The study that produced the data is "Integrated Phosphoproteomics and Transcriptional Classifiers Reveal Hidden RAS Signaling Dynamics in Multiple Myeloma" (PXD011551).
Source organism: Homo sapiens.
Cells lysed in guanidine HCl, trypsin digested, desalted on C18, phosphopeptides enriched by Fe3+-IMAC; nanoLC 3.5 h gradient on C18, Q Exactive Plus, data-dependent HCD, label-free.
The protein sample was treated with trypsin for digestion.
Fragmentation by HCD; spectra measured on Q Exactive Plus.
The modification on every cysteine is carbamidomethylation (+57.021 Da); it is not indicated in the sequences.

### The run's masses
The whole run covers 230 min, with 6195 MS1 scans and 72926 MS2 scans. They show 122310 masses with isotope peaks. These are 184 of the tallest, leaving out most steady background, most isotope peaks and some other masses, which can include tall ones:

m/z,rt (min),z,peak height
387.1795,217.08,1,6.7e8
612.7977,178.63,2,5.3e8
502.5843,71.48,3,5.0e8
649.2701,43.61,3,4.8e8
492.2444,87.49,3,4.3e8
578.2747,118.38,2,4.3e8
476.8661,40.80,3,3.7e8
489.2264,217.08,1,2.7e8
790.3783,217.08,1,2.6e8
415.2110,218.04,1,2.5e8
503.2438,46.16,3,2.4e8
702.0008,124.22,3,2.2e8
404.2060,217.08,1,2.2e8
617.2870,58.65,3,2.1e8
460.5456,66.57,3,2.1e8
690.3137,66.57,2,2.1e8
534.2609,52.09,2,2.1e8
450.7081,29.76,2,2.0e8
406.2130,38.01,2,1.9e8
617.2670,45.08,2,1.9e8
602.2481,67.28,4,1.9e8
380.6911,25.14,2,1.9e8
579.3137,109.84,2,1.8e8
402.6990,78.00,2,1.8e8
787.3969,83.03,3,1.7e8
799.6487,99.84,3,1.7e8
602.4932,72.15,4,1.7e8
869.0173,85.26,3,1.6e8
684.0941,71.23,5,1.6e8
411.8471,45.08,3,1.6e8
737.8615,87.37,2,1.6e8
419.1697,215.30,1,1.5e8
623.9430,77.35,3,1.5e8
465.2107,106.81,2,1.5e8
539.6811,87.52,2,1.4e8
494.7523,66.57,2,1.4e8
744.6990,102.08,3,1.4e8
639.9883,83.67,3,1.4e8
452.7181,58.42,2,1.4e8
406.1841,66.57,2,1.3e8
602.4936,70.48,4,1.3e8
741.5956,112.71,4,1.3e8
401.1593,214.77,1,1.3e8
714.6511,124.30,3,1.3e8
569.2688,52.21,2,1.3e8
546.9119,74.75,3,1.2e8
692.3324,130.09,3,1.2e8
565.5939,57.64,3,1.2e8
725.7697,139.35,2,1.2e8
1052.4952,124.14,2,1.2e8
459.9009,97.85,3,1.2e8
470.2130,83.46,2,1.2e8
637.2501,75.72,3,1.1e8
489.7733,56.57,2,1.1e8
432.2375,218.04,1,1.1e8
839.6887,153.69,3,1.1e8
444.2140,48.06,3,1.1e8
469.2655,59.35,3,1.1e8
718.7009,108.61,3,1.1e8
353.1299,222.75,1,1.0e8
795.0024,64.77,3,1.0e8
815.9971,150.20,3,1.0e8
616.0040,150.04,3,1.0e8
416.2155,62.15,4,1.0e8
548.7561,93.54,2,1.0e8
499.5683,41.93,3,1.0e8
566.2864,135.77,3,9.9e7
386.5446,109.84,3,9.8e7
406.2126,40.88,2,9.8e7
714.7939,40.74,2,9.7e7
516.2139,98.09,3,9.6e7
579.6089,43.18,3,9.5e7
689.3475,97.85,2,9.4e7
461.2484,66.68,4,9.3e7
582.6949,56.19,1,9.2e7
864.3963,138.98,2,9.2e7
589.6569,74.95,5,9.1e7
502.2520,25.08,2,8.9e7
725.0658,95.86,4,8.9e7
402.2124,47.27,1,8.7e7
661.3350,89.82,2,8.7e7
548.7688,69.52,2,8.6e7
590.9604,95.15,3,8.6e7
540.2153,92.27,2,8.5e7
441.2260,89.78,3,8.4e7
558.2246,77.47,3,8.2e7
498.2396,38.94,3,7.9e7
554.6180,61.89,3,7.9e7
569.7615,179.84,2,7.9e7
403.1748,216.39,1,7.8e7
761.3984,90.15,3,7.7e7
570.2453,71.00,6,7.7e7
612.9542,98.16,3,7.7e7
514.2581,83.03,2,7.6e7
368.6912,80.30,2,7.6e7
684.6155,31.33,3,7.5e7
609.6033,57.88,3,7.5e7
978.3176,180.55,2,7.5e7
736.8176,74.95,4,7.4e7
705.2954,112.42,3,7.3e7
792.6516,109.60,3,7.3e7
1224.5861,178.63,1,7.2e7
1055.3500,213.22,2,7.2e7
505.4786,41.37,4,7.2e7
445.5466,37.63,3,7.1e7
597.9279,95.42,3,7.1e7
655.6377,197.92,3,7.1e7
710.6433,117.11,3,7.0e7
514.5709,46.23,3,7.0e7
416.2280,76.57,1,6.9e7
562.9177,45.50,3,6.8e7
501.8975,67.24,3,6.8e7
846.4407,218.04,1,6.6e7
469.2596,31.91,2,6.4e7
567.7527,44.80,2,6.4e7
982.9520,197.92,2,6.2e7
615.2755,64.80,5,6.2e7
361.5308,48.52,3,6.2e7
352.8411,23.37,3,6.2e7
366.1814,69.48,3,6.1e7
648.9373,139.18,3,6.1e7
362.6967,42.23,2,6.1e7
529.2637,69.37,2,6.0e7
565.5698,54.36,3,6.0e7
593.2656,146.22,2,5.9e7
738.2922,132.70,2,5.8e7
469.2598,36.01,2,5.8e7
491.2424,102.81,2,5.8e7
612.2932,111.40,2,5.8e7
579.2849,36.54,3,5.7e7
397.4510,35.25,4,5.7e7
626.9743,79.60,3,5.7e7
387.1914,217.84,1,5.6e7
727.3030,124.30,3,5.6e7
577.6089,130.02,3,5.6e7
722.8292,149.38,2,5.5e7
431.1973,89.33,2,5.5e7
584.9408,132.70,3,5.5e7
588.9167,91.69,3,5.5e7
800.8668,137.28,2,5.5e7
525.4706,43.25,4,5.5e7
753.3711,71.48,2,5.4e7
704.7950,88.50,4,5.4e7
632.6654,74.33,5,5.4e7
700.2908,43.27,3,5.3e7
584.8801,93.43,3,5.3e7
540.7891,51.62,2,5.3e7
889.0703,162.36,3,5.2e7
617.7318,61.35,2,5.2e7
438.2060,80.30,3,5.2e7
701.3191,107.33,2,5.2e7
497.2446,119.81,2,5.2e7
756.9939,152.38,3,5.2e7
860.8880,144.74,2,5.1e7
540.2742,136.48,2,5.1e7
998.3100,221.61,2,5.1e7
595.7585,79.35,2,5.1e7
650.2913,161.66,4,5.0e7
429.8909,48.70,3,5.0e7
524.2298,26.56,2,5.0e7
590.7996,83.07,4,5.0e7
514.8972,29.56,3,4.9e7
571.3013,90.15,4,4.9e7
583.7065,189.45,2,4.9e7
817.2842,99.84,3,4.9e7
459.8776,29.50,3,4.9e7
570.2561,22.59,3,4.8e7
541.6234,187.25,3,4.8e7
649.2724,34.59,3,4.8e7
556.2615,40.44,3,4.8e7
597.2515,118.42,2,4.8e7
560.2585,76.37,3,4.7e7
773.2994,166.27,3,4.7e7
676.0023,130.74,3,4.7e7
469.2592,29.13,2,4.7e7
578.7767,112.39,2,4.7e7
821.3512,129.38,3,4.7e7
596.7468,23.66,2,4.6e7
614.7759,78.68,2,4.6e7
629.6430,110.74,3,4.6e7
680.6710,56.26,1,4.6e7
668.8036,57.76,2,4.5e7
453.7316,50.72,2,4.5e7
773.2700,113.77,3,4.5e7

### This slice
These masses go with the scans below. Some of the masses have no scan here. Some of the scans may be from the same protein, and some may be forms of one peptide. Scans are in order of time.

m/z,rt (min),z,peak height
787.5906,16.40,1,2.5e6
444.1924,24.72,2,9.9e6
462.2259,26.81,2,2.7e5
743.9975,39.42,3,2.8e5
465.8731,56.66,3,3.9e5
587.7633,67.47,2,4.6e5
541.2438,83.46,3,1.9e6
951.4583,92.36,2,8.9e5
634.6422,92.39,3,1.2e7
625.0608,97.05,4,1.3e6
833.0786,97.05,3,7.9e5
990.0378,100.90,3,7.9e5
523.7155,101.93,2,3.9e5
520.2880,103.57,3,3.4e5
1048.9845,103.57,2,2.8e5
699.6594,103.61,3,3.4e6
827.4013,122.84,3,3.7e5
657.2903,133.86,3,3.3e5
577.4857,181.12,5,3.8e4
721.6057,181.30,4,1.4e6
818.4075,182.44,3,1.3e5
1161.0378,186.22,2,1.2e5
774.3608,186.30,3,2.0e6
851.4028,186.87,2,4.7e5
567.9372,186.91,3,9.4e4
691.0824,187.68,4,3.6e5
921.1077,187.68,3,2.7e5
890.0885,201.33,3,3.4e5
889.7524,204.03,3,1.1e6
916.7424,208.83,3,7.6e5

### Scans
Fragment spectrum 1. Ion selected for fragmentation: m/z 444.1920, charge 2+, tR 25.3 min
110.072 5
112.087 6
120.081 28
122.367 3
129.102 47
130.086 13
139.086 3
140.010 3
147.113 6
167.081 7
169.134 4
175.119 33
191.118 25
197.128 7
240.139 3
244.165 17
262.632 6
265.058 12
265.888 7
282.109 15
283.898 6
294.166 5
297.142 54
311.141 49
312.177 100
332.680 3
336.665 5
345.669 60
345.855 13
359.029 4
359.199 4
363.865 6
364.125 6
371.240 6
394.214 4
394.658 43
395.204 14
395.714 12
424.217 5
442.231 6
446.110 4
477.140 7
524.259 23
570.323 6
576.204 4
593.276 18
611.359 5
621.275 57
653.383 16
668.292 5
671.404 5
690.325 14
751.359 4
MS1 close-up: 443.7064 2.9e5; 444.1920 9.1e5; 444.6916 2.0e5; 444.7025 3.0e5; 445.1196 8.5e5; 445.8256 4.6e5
Best hit: VPS[+79.9663]PDHR (99%)
Source protein: Pre-mRNA-splicing factor 38A (PRPF38A, Q8NAV1)
Peaks accounted for: 175.119: y1; 312.177: y2; 524.259: y4; 262.632: y4++; 394.658: y6++; 197.128: b2; 364.125: b3; 576.204: b5; 294.166: y2-H2O; 593.276: y5-H3PO4; 297.142: y5-H3PO4++; 690.325: y6-H3PO4; 345.669: y6-H3PO4++; 169.134: a2; 395.204: p-H3PO4++; 265.058: internal PS[+79.9663]; 477.140: internal PS[+79.9663]PD; 110.072: immonium H; 112.087: immonium R-NH3

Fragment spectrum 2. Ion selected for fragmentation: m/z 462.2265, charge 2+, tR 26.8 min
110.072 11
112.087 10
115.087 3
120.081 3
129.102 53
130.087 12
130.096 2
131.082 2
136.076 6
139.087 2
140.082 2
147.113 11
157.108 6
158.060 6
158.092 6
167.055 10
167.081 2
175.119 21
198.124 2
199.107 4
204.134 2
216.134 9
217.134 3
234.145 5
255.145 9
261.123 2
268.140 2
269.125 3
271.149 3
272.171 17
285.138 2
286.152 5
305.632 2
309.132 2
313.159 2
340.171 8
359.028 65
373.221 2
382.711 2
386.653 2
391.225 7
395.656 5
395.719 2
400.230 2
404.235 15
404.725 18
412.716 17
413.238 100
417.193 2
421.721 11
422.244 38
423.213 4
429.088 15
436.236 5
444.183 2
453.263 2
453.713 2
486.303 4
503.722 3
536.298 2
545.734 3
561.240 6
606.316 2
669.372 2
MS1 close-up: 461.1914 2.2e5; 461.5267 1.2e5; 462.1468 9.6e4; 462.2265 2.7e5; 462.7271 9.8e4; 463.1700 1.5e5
Best hit: RNS[+79.9663]LTPR (98%)
Source protein: E3 ubiquitin-protein ligase TRIM36 (TRIM36, Q9NQ86)
Peaks accounted for: 175.119: y1; 272.171: y2; 373.221: y3; 486.303: y4; 271.149: b2; 157.108: y1-H2O; 158.092: y1-NH3; 255.145: y2-NH3; 669.372: y6-H3PO4; 340.171: b3-H3PO4; 413.238: p-H3PO4++; 453.713: p-NH3++; 112.087: immonium R-NH3

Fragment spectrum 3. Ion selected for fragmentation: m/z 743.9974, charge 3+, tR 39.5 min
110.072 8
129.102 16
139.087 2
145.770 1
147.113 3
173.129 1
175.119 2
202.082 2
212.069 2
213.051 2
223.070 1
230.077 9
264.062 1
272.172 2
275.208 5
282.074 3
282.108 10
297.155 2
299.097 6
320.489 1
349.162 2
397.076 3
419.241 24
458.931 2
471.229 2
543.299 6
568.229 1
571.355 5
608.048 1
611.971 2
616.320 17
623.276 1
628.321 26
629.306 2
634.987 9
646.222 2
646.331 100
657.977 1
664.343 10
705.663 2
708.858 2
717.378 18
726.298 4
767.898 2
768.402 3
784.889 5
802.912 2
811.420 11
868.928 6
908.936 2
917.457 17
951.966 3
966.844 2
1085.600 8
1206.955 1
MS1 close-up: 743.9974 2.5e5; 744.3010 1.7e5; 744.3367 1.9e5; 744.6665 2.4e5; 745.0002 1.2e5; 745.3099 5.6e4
Best hit: DNS[+79.9663]PDSTPNHPSQTTPAQKK (99%)
Source protein: Ankyrin repeat domain-containing protein 12 (ANKRD12, Q6UB98)
Peaks accounted for: 147.113: y1; 275.208: y2; 571.355: y5; 1085.600: y10; 543.299: y10++; 717.378: y13++; 767.898: y14++; 811.420: y15++; 868.928: y16++; 917.457: y17++; 611.971: y17+++; 230.077: b2; 397.076: b3; 129.102: y1-H2O; 708.858: y13-NH3++; 802.912: y15-NH3++; 908.936: y17-NH3++; 951.966: y18-H3PO4++; 212.069: b2-H2O; 213.051: b2-NH3; 299.097: b3-H3PO4; 202.082: a2; 297.155: internal PAQ; 349.162: internal PNH; 110.072: immonium H; 768.402: y14++ isotope

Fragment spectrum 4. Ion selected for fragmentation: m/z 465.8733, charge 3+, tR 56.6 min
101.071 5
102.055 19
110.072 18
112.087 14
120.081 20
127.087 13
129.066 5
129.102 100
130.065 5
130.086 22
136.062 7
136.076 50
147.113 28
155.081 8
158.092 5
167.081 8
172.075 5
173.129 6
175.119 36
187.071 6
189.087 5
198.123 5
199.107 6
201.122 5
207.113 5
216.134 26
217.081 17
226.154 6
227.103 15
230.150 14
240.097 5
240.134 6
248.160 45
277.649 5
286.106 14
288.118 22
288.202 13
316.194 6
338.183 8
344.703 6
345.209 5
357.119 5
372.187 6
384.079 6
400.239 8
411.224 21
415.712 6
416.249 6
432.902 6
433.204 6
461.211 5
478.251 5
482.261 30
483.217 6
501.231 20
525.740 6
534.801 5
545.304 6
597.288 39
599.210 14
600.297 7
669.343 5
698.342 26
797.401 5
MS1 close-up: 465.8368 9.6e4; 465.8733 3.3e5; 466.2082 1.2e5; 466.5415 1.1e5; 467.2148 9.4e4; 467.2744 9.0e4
Best hit: SKS[+79.9663]SEVTDAYTK (55%); SKSS[+79.9663]EVTDAYTK (35%); S[+79.9663]KSSEVTDAYTK (5%)
Localization is not certain.
Source protein: Ankyrin repeat domain-containing protein 12 (ANKRD12, Q6UB98)
Peaks accounted for (first sequence): 147.113: y1; 248.160: y2; 411.224: y3; 482.261: y4; 597.288: y5; 698.342: y6; 797.401: y7; 216.134: b2; 599.210: b5; 129.102: y1-H2O; 130.086: y1-NH3; 230.150: y2-H2O; 198.123: b2-H2O; 199.107: b2-NH3; 372.187: b4-H3PO4; 501.231: b5-H3PO4; 600.297: b6-H3PO4; 525.740: b10-H3PO4++; 173.129: internal VT-CO; 187.071: internal DA; 189.087: internal SE-CO; 201.122: internal VT; 217.081: internal SE; 288.118: internal TDA; 384.079: internal S[+79.9663]SE; 102.055: immonium E; 136.076: immonium Y

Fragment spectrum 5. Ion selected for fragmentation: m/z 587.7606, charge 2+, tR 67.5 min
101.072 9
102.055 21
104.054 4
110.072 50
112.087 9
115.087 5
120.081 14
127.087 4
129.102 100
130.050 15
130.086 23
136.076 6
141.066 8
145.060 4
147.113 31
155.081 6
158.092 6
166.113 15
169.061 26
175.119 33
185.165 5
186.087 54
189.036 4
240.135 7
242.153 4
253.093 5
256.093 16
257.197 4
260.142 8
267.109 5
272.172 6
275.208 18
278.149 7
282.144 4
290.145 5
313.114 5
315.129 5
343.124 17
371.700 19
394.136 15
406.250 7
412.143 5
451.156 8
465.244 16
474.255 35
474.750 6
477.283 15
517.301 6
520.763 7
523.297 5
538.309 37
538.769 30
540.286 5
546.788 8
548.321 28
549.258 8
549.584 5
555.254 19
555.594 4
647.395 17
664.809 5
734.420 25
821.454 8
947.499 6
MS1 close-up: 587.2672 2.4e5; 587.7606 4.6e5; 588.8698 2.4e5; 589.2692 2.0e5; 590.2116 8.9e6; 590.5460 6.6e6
Best hit: [+42.0106]-SGS[+79.9663]SSVAAMKK (85%); [+42.0106]-S[+79.9663]GSSSVAAMKK (10%)
Localization is not certain.
Source protein: Guanine nucleotide-binding protein G(I)/G(S)/G(O) subunit gamma-5 (GNG5, P63218)
Peaks accounted for (first sequence): 147.113: y1; 275.208: y2; 406.250: y3; 477.283: y4; 548.321: y5; 647.395: y6; 734.420: y7; 821.454: y8; 130.050: b1; 129.102: y1-H2O; 130.086: y1-NH3; 257.197: y2-H2O; 947.499: y10-H3PO4; 474.255: y10-H3PO4++; 169.061: b2-H2O; 256.093: b3-H3PO4; 343.124: b4-H3PO4; 102.055: a1; 538.769: p-H3PO4++; 104.054: immonium M

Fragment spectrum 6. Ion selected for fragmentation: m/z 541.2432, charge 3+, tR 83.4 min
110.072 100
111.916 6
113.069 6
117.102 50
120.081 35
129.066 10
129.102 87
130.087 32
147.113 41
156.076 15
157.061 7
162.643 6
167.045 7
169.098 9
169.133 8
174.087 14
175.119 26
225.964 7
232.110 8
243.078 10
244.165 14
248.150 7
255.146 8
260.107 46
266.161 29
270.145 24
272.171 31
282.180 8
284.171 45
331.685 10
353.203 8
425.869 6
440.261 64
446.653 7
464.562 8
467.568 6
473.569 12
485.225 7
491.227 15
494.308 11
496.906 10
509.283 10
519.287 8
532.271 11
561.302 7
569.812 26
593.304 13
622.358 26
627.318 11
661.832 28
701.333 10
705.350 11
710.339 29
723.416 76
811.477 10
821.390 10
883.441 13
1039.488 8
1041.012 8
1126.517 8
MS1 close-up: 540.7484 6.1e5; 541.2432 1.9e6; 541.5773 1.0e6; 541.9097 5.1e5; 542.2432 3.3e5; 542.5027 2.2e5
Best hit: NSS[+79.9663]DTCLRNPLHK (90%); NS[+79.9663]SDTCLRNPLHK (10%)
Localization is not certain.
Source protein: TBC1 domain family member 22B (TBC1D22B, Q9NU19)
Peaks accounted for (first sequence): 147.113: y1; 284.171: y2; 494.308: y4; 519.287: y8++; 569.812: y9++; 627.318: y10++; 129.102: y1-H2O; 130.087: y1-NH3; 266.161: y2-H2O; 561.302: y9-NH3++; 661.832: y11-H3PO4++; 705.350: y12-H3PO4++; 174.087: a2; 110.072: immonium H

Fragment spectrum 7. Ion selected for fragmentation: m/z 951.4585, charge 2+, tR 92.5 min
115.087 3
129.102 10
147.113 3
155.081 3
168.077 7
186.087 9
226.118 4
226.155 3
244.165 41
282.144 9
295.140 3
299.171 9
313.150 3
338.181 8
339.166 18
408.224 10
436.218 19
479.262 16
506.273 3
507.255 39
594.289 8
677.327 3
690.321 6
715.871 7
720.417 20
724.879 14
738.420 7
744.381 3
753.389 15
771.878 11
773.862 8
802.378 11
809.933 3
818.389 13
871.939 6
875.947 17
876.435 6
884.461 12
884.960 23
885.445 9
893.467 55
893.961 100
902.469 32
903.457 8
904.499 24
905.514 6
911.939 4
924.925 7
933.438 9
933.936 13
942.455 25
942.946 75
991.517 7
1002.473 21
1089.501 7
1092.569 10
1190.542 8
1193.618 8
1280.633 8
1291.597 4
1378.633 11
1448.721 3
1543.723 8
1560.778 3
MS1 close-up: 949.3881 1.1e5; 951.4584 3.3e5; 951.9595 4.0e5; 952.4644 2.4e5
Best hit: QGLGPASTTSPSPGPRS[+79.9663]PK (98%)
Source protein: Rho GTPase-activating protein 4 (ARHGAP4, P98171)
Peaks accounted for: 147.113: y1; 244.165: y2; 818.389: y7; 1002.473: y9; 1089.501: y10; 1190.542: y11; 1291.597: y12; 1378.633: y13; 773.862: y15++; 802.378: y16++; 186.087: b2; 299.171: b3; 129.102: y1-H2O; 226.155: y2-H2O; 720.417: y7-H3PO4; 904.499: y9-H3PO4; 1092.569: y11-H3PO4; 1193.618: y12-H3PO4; 724.879: y15-H3PO4++; 753.389: y16-H3PO4++; 809.933: y17-H3PO4++; 168.077: b2-H2O; 282.144: b3-NH3; 338.181: b4-H2O; 339.166: b4-NH3; 436.218: b5-NH3; 506.273: b6-H2O; 507.255: b6-NH3; 594.289: b7-NH3; 1560.778: b17-H3PO4; 902.469: p-H3PO4++; 942.455: p-H2O++; 942.946: p-NH3++; 155.081: internal GP; 226.118: internal GPA; 313.150: internal GPAS

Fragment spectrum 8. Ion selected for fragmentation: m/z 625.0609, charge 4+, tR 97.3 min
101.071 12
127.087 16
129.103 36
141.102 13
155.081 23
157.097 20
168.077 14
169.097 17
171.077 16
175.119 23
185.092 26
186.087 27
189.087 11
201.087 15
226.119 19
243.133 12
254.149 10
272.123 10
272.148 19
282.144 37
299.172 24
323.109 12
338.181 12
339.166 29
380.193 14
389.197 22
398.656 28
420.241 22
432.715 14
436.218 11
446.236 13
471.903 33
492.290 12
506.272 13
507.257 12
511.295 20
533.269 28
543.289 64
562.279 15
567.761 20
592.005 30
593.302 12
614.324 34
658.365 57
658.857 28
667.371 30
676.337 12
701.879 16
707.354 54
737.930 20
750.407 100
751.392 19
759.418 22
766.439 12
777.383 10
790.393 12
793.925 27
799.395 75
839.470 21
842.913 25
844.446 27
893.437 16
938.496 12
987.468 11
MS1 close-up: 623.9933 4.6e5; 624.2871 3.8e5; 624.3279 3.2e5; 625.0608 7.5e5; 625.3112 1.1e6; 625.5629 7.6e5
Compared with scan 7, the neutral mass is about 595.31 Da heavier. Shared peaks include scan 7's b2 and b3. Moved by the same mass: that scan's y2 to 839.470 (y8 here).
Best hit: QGLGPASTTSPSPGPRS[+79.9663]PKAPPSSR (95%)
Source protein: Rho GTPase-activating protein 4 (ARHGAP4, P98171)
Peaks accounted for: 175.119: y1; 446.236: y4; 543.289: y5; 272.148: y5++; 614.324: y6; 839.470: y8; 420.241: y8++; 707.354: y13++; 471.903: y13+++; 799.395: y15++; 533.269: y15+++; 842.913: y16++; 562.279: y16+++; 893.437: y17++; 987.468: y19++; 790.393: y24+++; 186.087: b2; 299.172: b3; 658.365: y13-H3PO4++; 701.879: y14-H3PO4++; 750.407: y15-H3PO4++; 793.925: y16-H3PO4++; 844.446: y17-H3PO4++; 938.496: y19-H3PO4++; 168.077: b2-H2O; 282.144: b3-NH3; 338.181: b4-H2O; 339.166: b4-NH3; 436.218: b5-NH3; 506.272: b6-H2O; 507.257: b6-NH3; 593.302: b7-H2O; 101.071: a1; 127.087: internal GP-CO; 141.102: internal PA-CO; 155.081: internal GP; 157.097: internal SP-CO; 169.097: internal PA; 171.077: internal ST-H2O; 185.092: internal SP; 189.087: internal ST; 226.119: internal GPA; 272.123: internal SPS

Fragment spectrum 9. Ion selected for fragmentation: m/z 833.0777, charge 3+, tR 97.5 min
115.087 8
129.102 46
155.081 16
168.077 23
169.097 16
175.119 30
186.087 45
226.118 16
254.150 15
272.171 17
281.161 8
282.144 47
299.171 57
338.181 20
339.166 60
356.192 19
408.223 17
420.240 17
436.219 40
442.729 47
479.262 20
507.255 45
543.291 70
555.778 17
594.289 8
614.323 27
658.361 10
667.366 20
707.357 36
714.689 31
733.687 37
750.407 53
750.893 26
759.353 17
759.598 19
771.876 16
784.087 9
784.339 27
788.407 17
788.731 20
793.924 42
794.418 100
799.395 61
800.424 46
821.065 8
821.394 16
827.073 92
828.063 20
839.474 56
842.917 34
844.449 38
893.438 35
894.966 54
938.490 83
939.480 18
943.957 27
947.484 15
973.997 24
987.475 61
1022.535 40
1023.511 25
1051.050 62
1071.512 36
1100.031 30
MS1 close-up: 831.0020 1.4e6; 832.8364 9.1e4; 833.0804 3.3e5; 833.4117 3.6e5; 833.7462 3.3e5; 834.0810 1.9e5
The same neutral mass as scan 8, at another charge and at about the same time. Recurring here: scan 8's y6, y8, y8++, y13++, y15++, y16++, y17++ and y19++.
Best hit: QGLGPASTTSPSPGPRS[+79.9663]PKAPPSSR (90%); QGLGPASTTSPS[+79.9663]PGPRSPKAPPSSR (10%)
Localization is not certain.
Source protein: Rho GTPase-activating protein 4 (ARHGAP4, P98171)
Peaks accounted for (first sequence): 175.119: y1; 543.291: y5; 614.323: y6; 839.474: y8; 420.240: y8++; 707.357: y13++; 799.395: y15++; 842.917: y16++; 893.438: y17++; 943.957: y18++; 987.475: y19++; 1071.512: y21++; 1100.031: y22++; 733.687: y22+++; 186.087: b2; 299.171: b3; 356.192: b4; 658.361: y13-H3PO4++; 750.407: y15-H3PO4++; 793.924: y16-H3PO4++; 844.449: y17-H3PO4++; 894.966: y18-H3PO4++; 938.490: y19-H3PO4++; 973.997: y20-H3PO4++; 1022.535: y21-H3PO4++; 1051.050: y22-H3PO4++; 168.077: b2-H2O; 281.161: b3-H2O; 282.144: b3-NH3; 338.181: b4-H2O; 339.166: b4-NH3; 436.219: b5-NH3; 507.255: b6-NH3; 594.289: b7-NH3; 800.424: p-H3PO4+++; 827.073: p-H2O+++; 155.081: internal GP; 169.097: internal PA; 226.118: internal GPA

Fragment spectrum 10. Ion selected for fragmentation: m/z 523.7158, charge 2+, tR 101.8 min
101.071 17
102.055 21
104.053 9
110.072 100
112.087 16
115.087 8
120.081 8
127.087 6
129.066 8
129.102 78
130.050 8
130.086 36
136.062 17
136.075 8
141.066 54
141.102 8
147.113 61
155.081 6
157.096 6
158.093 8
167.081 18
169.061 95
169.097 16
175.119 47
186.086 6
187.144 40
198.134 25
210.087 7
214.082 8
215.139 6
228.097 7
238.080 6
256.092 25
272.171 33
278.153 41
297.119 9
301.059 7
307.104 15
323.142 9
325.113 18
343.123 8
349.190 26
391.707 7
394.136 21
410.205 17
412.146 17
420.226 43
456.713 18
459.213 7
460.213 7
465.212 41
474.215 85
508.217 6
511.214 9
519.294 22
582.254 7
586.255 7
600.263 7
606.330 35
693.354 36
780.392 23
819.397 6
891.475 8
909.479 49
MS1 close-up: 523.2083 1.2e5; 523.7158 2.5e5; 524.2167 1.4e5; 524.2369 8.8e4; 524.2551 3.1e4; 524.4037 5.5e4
Against scan 5, the neutral mass is about 128.09 Da lighter. The peaks in common include scan 5's y1. Moved by the same mass: scan 5's y3 to 278.153 (y2 here), y4 to 349.190 (y3 here), y5 to 420.226 (y4 here), y6 to 519.294 (y5 here), y7 to 606.330 (y6 here).
Best hit: [+42.0106]-S[+79.9663]GSSSVAAMK (85%); [+42.0106]-SGS[+79.9663]SSVAAMK (10%)
Localization is not certain.
Source protein: Guanine nucleotide-binding protein G(I)/G(S)/G(O) subunit gamma-5 (GNG5, P63218)
Peaks accounted for (first sequence): 147.113: y1; 278.153: y2; 349.190: y3; 420.226: y4; 519.294: y5; 606.330: y6; 693.354: y7; 780.392: y8; 129.102: y1-H2O; 130.086: y1-NH3; 819.397: y9-H2O; 410.205: y9-H2O++; 169.061: b2-H3PO4; 256.092: b3-H3PO4; 343.123: b4-H3PO4; 600.263: b7-H3PO4; 104.053: immonium M

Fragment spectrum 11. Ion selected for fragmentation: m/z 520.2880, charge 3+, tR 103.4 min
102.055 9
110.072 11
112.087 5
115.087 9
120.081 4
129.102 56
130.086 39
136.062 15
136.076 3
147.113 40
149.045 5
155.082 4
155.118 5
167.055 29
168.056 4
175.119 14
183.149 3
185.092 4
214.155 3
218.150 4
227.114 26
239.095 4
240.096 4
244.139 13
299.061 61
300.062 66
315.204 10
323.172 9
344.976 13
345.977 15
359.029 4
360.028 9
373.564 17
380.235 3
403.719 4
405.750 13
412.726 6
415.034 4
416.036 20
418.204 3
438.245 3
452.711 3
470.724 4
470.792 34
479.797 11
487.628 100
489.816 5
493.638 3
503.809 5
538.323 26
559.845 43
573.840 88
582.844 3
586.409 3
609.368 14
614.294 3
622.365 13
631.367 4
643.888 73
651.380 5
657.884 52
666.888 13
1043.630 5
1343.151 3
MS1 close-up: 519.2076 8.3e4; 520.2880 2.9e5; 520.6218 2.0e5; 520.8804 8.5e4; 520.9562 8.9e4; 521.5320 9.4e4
Best hit: SRPSLLRPVS[+79.9663]APAK (99%)
Source protein: Paired amphipathic helix protein Sin3b (SIN3B, O75182)
Peaks accounted for: 147.113: y1; 218.150: y2; 315.204: y3; 244.139: b2; 405.750: b7++; 503.809: b9++; 129.102: y1-H2O; 130.086: y1-NH3; 651.380: y7-H3PO4; 609.368: y12-H3PO4++; 227.114: b2-NH3; 538.323: b10-H3PO4++; 573.840: b11-H3PO4++; 622.365: b12-H3PO4++; 657.884: b13-H3PO4++; 487.628: p-H3PO4+++; 185.092: internal PS; 112.087: immonium R-NH3

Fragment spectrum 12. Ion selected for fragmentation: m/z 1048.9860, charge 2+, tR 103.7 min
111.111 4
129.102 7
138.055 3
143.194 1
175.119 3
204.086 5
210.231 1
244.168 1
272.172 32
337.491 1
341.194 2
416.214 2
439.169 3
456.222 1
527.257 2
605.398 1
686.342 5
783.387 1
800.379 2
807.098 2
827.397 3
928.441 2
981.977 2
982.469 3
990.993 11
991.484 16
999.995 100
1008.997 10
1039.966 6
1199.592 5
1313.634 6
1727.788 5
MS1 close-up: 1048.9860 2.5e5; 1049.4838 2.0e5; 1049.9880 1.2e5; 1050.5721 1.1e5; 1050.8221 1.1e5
Best hit: KGTENGVNGTLTSNVADS[+79.9663]PR (99%)
Source protein: Translocating chain-associated membrane protein 1 (TRAM1, Q15629)
Peaks accounted for: 175.119: y1; 272.172: y2; 439.169: y3; 416.214: b4; 686.342: b7; 800.379: b8; 341.194: y3-H3PO4; 456.222: y4-H3PO4; 527.257: y5-H3PO4; 827.397: y8-H3PO4; 928.441: y9-H3PO4; 1199.592: y12-H3PO4; 1313.634: y13-H3PO4; 1727.788: b18-H3PO4; 999.995: p-H3PO4++; 1039.966: p-H2O++

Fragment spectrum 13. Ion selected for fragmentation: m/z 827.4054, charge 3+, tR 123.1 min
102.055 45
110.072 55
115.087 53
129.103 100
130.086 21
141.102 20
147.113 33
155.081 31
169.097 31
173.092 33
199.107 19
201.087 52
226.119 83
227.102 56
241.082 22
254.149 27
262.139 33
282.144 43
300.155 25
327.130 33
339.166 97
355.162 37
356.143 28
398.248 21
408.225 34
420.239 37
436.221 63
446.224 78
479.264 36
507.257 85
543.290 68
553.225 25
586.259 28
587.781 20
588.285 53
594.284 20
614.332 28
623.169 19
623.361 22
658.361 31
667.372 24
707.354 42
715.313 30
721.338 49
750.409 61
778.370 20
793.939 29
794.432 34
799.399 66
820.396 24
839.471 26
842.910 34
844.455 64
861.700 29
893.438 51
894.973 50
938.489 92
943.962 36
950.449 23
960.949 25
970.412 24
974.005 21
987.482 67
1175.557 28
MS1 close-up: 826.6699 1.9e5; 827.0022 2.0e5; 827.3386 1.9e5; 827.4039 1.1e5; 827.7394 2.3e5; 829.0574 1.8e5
Compared with scan 9, the neutral mass is about 17.02 Da lighter. The peaks in common include scan 9's y8, y8++, y13++, y15++, y16++, y17++, y18++ and y19++. Moved by the same mass: scan 9's b4 to 339.166.
Best hit: [-17.0265]-QGLGPASTTSPSPGPRS[+79.9663]PKAPPSSR (85%); [-17.0265]-QGLGPASTTSPS[+79.9663]PGPRSPKAPPSSR (15%)
Localization is not certain.
Source protein: Rho GTPase-activating protein 4 (ARHGAP4, P98171)
Peaks accounted for (first sequence): 543.290: y5; 614.332: y6; 839.471: y8; 420.239: y8++; 707.354: y13++; 799.399: y15++; 842.910: y16++; 893.438: y17++; 943.962: y18++; 987.482: y19++; 282.144: b3; 339.166: b4; 436.221: b5; 507.257: b6; 594.284: b7; 658.361: y13-H3PO4++; 750.409: y15-H3PO4++; 844.455: y17-H3PO4++; 894.973: y18-H3PO4++; 938.489: y19-H3PO4++; 974.005: y20-H3PO4++; 778.370: b9-H2O; 960.949: b20-NH3++; 254.149: a3; 408.225: a5; 479.264: a6; 141.102: internal PA-CO; 155.081: internal GP; 169.097: internal PA; 226.119: internal GPA

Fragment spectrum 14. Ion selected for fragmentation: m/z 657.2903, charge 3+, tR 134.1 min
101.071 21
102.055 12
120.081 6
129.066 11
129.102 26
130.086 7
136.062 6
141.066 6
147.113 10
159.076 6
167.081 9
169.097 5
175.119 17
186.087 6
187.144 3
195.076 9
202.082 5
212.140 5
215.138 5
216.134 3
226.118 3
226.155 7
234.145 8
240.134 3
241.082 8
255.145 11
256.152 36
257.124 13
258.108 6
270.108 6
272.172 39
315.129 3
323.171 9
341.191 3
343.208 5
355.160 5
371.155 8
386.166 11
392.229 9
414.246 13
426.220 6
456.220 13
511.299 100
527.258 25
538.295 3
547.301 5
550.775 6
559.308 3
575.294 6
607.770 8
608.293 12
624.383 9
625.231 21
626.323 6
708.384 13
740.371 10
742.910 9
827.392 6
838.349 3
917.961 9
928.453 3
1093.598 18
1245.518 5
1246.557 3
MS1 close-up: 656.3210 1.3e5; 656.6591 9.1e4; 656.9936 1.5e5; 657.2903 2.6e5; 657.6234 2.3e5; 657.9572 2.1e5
Best hit: GTENGVN[+0.9840]GTLTSNVADS[+79.9663]PR (50%); GTEN[+0.9840]GVNGTLTSNVADS[+79.9663]PR (40%)
Source protein: Translocating chain-associated membrane protein 1 (TRAM1, Q15629)
Peaks accounted for (first sequence): 175.119: y1; 272.172: y2; 625.231: y5; 838.349: y7; 159.076: b2; 1246.557: b13; 255.145: y2-NH3; 341.191: y3-H3PO4; 456.220: y4-H3PO4; 527.258: y5-H3PO4; 626.323: y6-H3PO4; 740.371: y7-H3PO4; 827.392: y8-H3PO4; 928.453: y9-H3PO4; 141.066: b2-H2O; 270.108: b3-H2O; 386.166: internal NGVN[+0.9840]; 102.055: immonium E

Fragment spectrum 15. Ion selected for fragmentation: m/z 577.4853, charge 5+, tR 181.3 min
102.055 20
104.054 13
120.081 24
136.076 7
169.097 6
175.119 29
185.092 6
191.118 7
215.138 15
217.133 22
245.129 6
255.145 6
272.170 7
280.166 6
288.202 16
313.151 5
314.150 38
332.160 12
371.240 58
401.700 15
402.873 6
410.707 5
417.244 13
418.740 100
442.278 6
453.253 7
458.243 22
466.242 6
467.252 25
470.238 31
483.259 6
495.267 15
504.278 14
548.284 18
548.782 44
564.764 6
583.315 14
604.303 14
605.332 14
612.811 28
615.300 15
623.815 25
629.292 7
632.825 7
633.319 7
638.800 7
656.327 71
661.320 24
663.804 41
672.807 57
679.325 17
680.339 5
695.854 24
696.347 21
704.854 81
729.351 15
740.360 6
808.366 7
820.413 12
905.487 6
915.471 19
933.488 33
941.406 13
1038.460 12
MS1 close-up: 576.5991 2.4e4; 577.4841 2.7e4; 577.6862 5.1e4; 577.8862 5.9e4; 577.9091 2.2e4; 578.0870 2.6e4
Best hit: ELTNRHS[+79.9663]LPFSLPSQMEPRPDVPR (55%); ELT[+79.9663]NRHSLPFSLPSQMEPRPDVPR (40%)
Localization is not certain.
Source protein: E3 ubiquitin-protein ligase CBL (CBL, P22681)
Peaks accounted for (first sequence): 175.119: y1; 272.170: y2; 371.240: y3; 583.315: y5; 418.740: y7++; 483.259: y8++; 548.782: y9++; 612.811: y10++; 656.327: y11++; 704.854: y12++; 470.238: y12+++; 564.764: b9++; 255.145: y2-NH3; 604.303: y10-NH3++; 695.854: y12-H2O++; 696.347: y12-NH3++; 820.413: b7-H3PO4; 410.707: b7-H3PO4++; 933.488: b8-H3PO4; 467.252: b8-H3PO4++; 629.292: b10-H2O++; 632.825: b11-H3PO4++; 672.807: b11-H2O++; 729.351: b12-H2O++; 102.055: a1; 215.138: a2; 185.092: internal PS; 217.133: internal PF-CO; 245.129: internal PF; 313.151: internal PSQ; 314.150: internal PFS-H2O; 332.160: internal PFS; 466.242: internal PRPD; 104.054: immonium M; 120.081: immonium F

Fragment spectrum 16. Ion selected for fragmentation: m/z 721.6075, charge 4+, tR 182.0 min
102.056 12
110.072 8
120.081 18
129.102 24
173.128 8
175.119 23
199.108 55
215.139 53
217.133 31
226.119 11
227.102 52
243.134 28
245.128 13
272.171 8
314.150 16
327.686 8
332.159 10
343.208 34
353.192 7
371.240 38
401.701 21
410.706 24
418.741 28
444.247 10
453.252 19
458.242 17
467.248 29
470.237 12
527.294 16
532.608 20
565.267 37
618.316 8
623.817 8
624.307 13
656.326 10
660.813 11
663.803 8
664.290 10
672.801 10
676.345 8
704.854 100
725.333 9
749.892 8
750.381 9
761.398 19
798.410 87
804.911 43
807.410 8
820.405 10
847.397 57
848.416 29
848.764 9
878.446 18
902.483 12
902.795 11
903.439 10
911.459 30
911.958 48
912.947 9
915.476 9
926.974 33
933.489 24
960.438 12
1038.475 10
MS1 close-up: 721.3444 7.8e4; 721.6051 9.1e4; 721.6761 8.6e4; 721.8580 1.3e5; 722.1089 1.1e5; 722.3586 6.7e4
Best hit: ELTNRHS[+79.9663]LPFSLPSQMEPRPDVPR (60%); ELT[+79.9663]NRHSLPFSLPSQMEPRPDVPR (35%)
Localization is not certain.
Source protein: E3 ubiquitin-protein ligase CBL (CBL, P22681)
Peaks accounted for (first sequence): 175.119: y1; 272.171: y2; 371.240: y3; 418.741: y7++; 656.326: y11++; 704.854: y12++; 470.237: y12+++; 761.398: y13++; 804.911: y14++; 878.446: y15++; 926.974: y16++; 618.316: y16+++; 243.134: b2; 820.405: b7-H3PO4; 410.706: b7-H3PO4++; 933.489: b8-H3PO4; 467.248: b8-H3PO4++; 672.801: b11-H2O++; 102.056: a1; 215.139: a2; 199.108: internal EP-CO; 217.133: internal PF-CO; 227.102: internal EP; 245.128: internal PF; 314.150: internal PFS-H2O; 332.159: internal PFS; 110.072: immonium H; 120.081: immonium F

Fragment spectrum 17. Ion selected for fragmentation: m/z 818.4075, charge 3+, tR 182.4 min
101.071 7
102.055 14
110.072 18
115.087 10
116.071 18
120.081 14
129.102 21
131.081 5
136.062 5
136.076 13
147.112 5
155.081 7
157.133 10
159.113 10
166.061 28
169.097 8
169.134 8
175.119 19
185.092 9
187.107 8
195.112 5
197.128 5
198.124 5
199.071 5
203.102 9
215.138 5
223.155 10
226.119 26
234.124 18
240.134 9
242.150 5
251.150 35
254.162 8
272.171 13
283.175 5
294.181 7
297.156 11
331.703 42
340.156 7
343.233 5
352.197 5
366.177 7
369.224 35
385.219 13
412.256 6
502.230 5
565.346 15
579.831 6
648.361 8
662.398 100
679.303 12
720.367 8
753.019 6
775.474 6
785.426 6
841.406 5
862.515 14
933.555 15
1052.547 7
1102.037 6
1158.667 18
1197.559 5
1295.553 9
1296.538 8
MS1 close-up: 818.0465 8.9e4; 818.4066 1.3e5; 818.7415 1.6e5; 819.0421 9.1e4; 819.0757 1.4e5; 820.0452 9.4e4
Best hit: VERPPS[+79.9663]PFSM[+15.9949]APQASLPPVPPR (75%); VERPPSPFS[+79.9663]M[+15.9949]APQASLPPVPPR (15%)
Localization is not certain.
Source protein: E3 ubiquitin-protein ligase CBL (CBL, P22681)
Peaks accounted for (first sequence): 175.119: y1; 272.171: y2; 369.224: y3; 565.346: y5; 283.175: y5++; 662.398: y6; 331.703: y6++; 775.474: y7; 862.515: y8; 933.555: y9; 1158.667: y11; 579.831: y11++; 385.219: b3; 1295.553: b11; 254.162: y2-H2O; 352.197: y3-NH3; 1197.559: b11-H3PO4; 169.097: internal AP; 169.134: internal PV-CO; 195.112: internal PP; 197.128: internal PV; 198.124: internal PQ-CO; 226.119: internal PQ; 294.181: internal PPV; 297.156: internal APQ; 101.071: immonium Q; 102.055: immonium E; 120.081: immonium F

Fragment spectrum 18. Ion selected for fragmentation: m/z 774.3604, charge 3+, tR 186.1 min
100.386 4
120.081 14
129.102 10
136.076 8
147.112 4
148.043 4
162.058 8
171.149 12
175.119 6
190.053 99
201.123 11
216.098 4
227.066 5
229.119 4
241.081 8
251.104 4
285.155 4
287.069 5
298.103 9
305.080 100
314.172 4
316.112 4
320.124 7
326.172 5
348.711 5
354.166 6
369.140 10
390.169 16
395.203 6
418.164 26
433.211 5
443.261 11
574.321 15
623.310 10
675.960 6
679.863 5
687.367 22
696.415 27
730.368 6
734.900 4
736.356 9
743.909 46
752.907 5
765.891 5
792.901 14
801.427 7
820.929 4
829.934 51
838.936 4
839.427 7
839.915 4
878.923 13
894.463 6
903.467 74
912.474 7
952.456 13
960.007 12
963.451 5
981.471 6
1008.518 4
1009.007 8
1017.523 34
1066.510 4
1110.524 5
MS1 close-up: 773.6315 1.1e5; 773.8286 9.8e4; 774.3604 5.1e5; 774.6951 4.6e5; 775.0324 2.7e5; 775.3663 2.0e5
Best hit: [+42.0106]-M[+15.9949]DLFGDLPEPERS[+79.9663]PRPAAGK (99%)
Source protein: Integrin-linked kinase-associated serine/threonine phosphatase 2C (ILKAP, Q9H0C8)
Peaks accounted for: 147.112: y1; 443.261: y5; 696.415: y7; 348.711: y7++; 623.310: y11++; 736.356: y13++; 792.901: y14++; 878.923: y16++; 952.456: y17++; 1009.007: y18++; 1066.510: y19++; 190.053: b1; 305.080: b2; 418.164: b3; 129.102: y1-H2O; 574.321: y11-H3PO4++; 687.367: y13-H3PO4++; 743.909: y14-H3PO4++; 801.427: y15-H3PO4++; 829.934: y16-H3PO4++; 903.467: y17-H3PO4++; 960.007: y18-H3PO4++; 1017.523: y19-H3PO4++; 241.081: b2-CH4SO; 287.069: b2-H2O; 354.166: b3-CH4SO; 162.058: a1; 390.169: a3; 201.123: internal DL-CO; 229.119: internal DL; 320.124: internal FGD; 326.172: internal DLP; 433.211: internal DLFG; 120.081: immonium F

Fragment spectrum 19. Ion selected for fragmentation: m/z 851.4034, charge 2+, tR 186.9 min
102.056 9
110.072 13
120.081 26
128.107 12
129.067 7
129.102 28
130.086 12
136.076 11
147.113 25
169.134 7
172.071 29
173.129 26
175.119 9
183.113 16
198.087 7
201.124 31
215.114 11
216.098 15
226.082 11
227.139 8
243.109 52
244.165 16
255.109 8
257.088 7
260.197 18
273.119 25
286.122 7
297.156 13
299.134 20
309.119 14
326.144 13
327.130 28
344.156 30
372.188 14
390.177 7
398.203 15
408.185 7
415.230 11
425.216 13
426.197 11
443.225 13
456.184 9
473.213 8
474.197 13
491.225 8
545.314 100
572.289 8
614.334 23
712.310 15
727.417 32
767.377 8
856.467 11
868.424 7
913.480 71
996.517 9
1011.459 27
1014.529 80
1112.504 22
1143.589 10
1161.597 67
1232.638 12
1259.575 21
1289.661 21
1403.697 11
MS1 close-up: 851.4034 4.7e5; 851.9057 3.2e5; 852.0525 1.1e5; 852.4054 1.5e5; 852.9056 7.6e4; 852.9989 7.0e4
Best hit: VTNGAFTGEIS[+79.9663]PGMIK (99%)
Source protein: Triosephosphate isomerase (TPI1, P60174)
Peaks accounted for: 147.113: y1; 260.197: y2; 545.314: y5; 712.310: y6; 1011.459: y9; 1112.504: y10; 1259.575: y11; 201.124: b2; 372.188: b4; 443.225: b5; 129.102: y1-H2O; 130.086: y1-NH3; 614.334: y6-H3PO4; 727.417: y7-H3PO4; 856.467: y8-H3PO4; 913.480: y9-H3PO4; 1014.529: y10-H3PO4; 1161.597: y11-H3PO4; 1232.638: y12-H3PO4; 1289.661: y13-H3PO4; 1403.697: y14-H3PO4; 183.113: b2-H2O; 297.156: b3-H2O; 425.216: b5-H2O; 426.197: b5-NH3; 572.289: b6-H2O; 173.129: a2; 415.230: a5; 129.067: internal GA; 172.071: internal NG; 198.087: internal TN-H2O; 216.098: internal TN; 243.109: internal NGA; 255.109: internal TNG-H2O; 273.119: internal TNG; 286.122: internal PGM; 344.156: internal TNGA; 390.177: internal NGAF; 102.056: immonium E; 120.081: immonium F

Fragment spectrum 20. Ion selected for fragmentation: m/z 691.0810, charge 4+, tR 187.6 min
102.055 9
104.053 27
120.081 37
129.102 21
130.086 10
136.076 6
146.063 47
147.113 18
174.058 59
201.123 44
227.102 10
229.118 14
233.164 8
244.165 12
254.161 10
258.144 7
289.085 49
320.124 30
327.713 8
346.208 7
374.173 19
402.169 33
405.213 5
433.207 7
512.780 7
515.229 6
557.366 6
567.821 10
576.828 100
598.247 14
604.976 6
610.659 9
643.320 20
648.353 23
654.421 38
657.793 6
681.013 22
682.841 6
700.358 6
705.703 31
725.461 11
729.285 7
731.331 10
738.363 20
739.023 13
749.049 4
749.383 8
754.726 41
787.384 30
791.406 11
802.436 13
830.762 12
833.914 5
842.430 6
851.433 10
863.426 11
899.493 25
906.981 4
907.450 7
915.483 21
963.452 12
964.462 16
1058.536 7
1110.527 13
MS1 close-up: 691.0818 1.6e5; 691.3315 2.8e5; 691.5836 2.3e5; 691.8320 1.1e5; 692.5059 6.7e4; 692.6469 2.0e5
Best hit: [+42.0106]-MDLFGDLPEPERS[+79.9663]PRPAAGKEAQK (99%)
Source protein: Integrin-linked kinase-associated serine/threonine phosphatase 2C (ILKAP, Q9H0C8)
Peaks accounted for: 147.113: y1; 346.208: y3; 802.436: y8; 899.493: y9; 576.828: y11++; 851.433: y15++; 643.320: y17+++; 681.013: y18+++; 738.363: y20+++; 787.384: y21+++; 863.426: y23+++; 174.058: b1; 289.085: b2; 402.169: b3; 129.102: y1-H2O; 130.086: y1-NH3; 258.144: y2-NH3; 567.821: y11-H2O++; 915.483: y17-H3PO4++; 146.063: a1; 374.173: a3; 201.123: internal DL-CO; 227.102: internal PE; 229.118: internal DL; 254.161: internal PR; 320.124: internal FGD; 433.207: internal DLFG; 102.055: immonium E; 104.053: immonium M; 120.081: immonium F

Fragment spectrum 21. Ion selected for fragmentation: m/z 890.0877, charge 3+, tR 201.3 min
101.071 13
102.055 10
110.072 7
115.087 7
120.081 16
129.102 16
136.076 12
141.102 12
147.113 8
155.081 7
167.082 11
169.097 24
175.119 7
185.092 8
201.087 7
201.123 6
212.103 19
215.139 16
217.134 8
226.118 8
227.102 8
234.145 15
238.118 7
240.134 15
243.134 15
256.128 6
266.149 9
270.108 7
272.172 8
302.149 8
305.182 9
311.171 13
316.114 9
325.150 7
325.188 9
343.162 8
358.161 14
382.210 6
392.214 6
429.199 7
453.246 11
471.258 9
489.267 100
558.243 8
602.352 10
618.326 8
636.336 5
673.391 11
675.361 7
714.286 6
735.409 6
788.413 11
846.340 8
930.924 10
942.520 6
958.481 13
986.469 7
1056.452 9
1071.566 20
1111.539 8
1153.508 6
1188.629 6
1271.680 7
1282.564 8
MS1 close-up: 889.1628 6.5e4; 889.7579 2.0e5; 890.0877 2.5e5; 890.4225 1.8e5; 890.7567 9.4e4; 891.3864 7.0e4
Best hit: LEDAESSNPNLQSLLS[+79.9663]TDALPSASK selected as M+1 (80%); LEDAESSNPNLQSLLST[+79.9663]DALPSASK selected as M+1 (15%)
Localization is not certain.
Source protein: Histone chaperone ASF1A (ASF1A, Q9Y294)
Peaks accounted for (first sequence): 147.113: y1; 234.145: y2; 305.182: y3; 392.214: y4; 489.267: y5; 602.352: y6; 673.391: y7; 788.413: y8; 1056.452: y10; 243.134: b2; 358.161: b3; 429.199: b4; 558.243: b5; 846.340: b8; 129.102: y1-H2O; 471.258: y5-H2O; 958.481: y10-H3PO4; 1071.566: y11-H3PO4; 1271.680: y13-H3PO4; 714.286: b7-H2O; 1153.508: b11-NH3; 215.139: a2; 167.082: internal PS-H2O; 185.092: internal PS; 201.087: internal AE; 201.123: internal SL; 212.103: internal NP; 238.118: internal PSA-H2O; 256.128: internal PSA; 316.114: internal EDA; 325.188: internal PNL; 343.162: internal PSAS; 453.246: internal PNLQ; 101.071: immonium Q; 102.055: immonium E

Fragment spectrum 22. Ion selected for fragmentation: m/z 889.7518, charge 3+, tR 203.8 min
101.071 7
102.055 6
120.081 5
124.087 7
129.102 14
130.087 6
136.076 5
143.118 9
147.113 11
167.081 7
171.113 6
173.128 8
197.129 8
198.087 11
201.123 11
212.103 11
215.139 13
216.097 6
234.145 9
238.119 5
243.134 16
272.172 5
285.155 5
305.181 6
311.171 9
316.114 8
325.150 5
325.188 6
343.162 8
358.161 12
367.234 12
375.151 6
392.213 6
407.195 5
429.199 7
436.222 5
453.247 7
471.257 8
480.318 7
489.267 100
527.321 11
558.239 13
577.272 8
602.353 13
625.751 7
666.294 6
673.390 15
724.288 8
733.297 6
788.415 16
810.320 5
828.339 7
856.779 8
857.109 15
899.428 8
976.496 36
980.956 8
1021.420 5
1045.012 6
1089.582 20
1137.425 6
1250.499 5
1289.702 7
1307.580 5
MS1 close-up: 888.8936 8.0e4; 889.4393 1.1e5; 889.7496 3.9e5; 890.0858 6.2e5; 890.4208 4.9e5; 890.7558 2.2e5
Best hit: LEDAESS[+79.9663]NPNLQSLLSTDALPSASK (65%); LEDAES[+79.9663]SNPNLQSLLSTDALPSASK (30%)
Localization is not certain.
Source protein: Histone chaperone ASF1A (ASF1A, Q9Y294)
Peaks accounted for (first sequence): 147.113: y1; 234.145: y2; 305.181: y3; 392.213: y4; 489.267: y5; 602.353: y6; 673.390: y7; 788.415: y8; 976.496: y10; 1089.582: y11; 1289.702: y13; 243.134: b2; 358.161: b3; 429.199: b4; 558.239: b5; 1137.425: b10; 1250.499: b11; 129.102: y1-H2O; 130.087: y1-NH3; 471.257: y5-H2O; 828.339: b8-H3PO4; 215.139: a2; 173.128: internal SL-CO; 198.087: internal QS-H2O; 201.123: internal SL; 212.103: internal NP; 216.097: internal QS; 316.114: internal EDA; 325.188: internal PNL; 343.162: internal PSAS; 375.151: internal STDA; 453.247: internal PNLQ; 101.071: immonium Q; 102.055: immonium E

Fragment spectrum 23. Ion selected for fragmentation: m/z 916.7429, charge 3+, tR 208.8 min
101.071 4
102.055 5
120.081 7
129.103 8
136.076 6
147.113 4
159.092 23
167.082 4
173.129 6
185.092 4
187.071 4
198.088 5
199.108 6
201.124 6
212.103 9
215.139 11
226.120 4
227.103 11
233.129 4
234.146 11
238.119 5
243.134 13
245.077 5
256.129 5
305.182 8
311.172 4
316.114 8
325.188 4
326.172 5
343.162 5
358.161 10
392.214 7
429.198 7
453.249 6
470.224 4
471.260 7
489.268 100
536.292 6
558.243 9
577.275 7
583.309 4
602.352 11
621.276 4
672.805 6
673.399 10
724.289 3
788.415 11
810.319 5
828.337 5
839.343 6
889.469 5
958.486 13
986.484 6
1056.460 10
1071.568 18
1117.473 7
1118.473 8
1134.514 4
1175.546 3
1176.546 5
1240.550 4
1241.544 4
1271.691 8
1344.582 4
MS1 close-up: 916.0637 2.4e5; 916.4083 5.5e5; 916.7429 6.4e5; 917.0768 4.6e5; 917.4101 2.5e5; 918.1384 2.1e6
Best hit: LEDAESS[+79.9663]NPNLQSLLS[+79.9663]TDALPSASK selected as M+1 (55%); LEDAES[+79.9663]SNPNLQSLLS[+79.9663]TDALPSASK selected as M+1 (35%)
Localization is not certain.
Source protein: Histone chaperone ASF1A (ASF1A, Q9Y294)
Peaks accounted for (first sequence): 147.113: y1; 234.146: y2; 305.182: y3; 392.214: y4; 489.268: y5; 602.352: y6; 788.415: y8; 889.469: y9; 1056.460: y10; 243.134: b2; 358.161: b3; 429.198: b4; 558.243: b5; 129.103: y1-H2O; 471.260: y5-H2O; 958.486: y10-H3PO4; 1071.568: y11-H3PO4; 536.292: y11-H3PO4++; 1271.691: y13-H3PO4; 828.337: b8-H3PO4; 215.139: a2; 167.082: internal PS-H2O; 173.129: internal SL-CO; 185.092: internal PS; 187.071: internal DA; 201.124: internal SL; 212.103: internal NP; 238.119: internal PSA-H2O; 245.077: internal ED; 256.129: internal PSA; 316.114: internal EDA; 325.188: internal PNL; 343.162: internal PSAS; 453.249: internal PNLQ; 101.071: immonium Q; 102.055: immonium E

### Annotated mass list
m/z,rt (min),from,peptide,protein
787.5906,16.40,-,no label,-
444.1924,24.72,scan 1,VPS[+79.9663]PDHR,PRPF38A
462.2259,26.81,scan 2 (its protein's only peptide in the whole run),RNS[+79.9663]LTPR,TRIM36 (rests on one peptide)
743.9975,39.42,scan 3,DNS[+79.9663]PDSTPNHPSQTTPAQKK,ANKRD12
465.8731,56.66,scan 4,SKS[+79.9663]SEVTDAYTK (site uncertain),ANKRD12
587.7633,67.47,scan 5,[+42.0106]-SGS[+79.9663]SSVAAMKK (site uncertain),GNG5
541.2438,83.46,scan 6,NSS[+79.9663]DTCLRNPLHK (site uncertain),TBC1D22B
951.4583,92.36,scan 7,QGLGPASTTSPSPGPRS[+79.9663]PK,ARHGAP4
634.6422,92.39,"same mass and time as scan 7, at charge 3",QGLGPASTTSPSPGPRS[+79.9663]PK,ARHGAP4
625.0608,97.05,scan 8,QGLGPASTTSPSPGPRS[+79.9663]PKAPPSSR,ARHGAP4
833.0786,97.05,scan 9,QGLGPASTTSPSPGPRS[+79.9663]PKAPPSSR (site uncertain),ARHGAP4
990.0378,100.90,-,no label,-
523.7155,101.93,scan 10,[+42.0106]-S[+79.9663]GSSSVAAMK (site uncertain),GNG5
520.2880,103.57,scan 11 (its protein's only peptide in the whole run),SRPSLLRPVS[+79.9663]APAK,SIN3B (rests on one peptide)
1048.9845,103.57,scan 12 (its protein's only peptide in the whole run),KGTENGVNGTLTSNVADS[+79.9663]PR,TRAM1 (rests on one peptide)
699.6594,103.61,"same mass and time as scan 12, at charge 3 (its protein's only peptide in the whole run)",KGTENGVNGTLTSNVADS[+79.9663]PR,TRAM1 (rests on one peptide)
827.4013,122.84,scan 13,[-17.0265]-QGLGPASTTSPSPGPRS[+79.9663]PKAPPSSR (site uncertain),ARHGAP4
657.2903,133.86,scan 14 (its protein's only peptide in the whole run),GTENGVN[+0.9840]GTLTSNVADS[+79.9663]PR (uncertain),TRAM1 (rests on one peptide)
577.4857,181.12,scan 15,ELTNRHS[+79.9663]LPFSLPSQMEPRPDVPR (site uncertain),CBL
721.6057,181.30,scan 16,ELTNRHS[+79.9663]LPFSLPSQMEPRPDVPR (site uncertain),CBL
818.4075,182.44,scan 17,VERPPS[+79.9663]PFSM[+15.9949]APQASLPPVPPR (site uncertain),CBL
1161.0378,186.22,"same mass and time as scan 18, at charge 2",[+42.0106]-M[+15.9949]DLFGDLPEPERS[+79.9663]PRPAAGK,ILKAP
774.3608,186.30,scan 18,[+42.0106]-M[+15.9949]DLFGDLPEPERS[+79.9663]PRPAAGK,ILKAP
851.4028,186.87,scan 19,VTNGAFTGEIS[+79.9663]PGMIK,TPI1
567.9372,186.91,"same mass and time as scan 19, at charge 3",VTNGAFTGEIS[+79.9663]PGMIK,TPI1
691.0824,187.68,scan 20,[+42.0106]-MDLFGDLPEPERS[+79.9663]PRPAAGKEAQK,ILKAP
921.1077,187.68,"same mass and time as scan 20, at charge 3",[+42.0106]-MDLFGDLPEPERS[+79.9663]PRPAAGKEAQK,ILKAP
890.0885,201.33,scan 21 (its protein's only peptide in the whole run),LEDAESSNPNLQSLLS[+79.9663]TDALPSASK selected as M+1 (site uncertain),ASF1A (rests on one peptide)
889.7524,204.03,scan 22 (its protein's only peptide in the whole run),LEDAESS[+79.9663]NPNLQSLLSTDALPSASK (site uncertain),ASF1A (rests on one peptide)
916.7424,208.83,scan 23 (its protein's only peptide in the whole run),LEDAESS[+79.9663]NPNLQSLLS[+79.9663]TDALPSASK selected as M+1 (site uncertain),ASF1A (rests on one peptide)

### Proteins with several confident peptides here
- Scans 3 and 4: 2 peptides of Ankyrin repeat domain-containing protein 12 (ANKRD12, Q6UB98). These scans cover residues 147-166 and 1141-1152 of its 2062 residues.
- Scans 5 and 10: 2 peptides of Guanine nucleotide-binding protein G(I)/G(S)/G(O) subunit gamma-5 (GNG5, P63218). These scans cover residues 2-12 of its 68 residues.
- Scans 7, 8, 9 and 13: 2 peptides of Rho GTPase-activating protein 4 (ARHGAP4, P98171). These scans cover residues 890-914 of its 946 residues.
- Scans 12 and 14: 2 peptides of Translocating chain-associated membrane protein 1 (TRAM1, Q15629). These scans cover residues 348-367 of its 374 residues.
- Scans 15, 16 and 17: 2 peptides of E3 ubiquitin-protein ligase CBL (CBL, P22681). These scans cover residues 478-499 and 613-636 of its 906 residues.
- Scans 18 and 20: 2 peptides of Integrin-linked kinase-associated serine/threonine phosphatase 2C (ILKAP, Q9H0C8). These scans cover residues 1-24 of its 392 residues.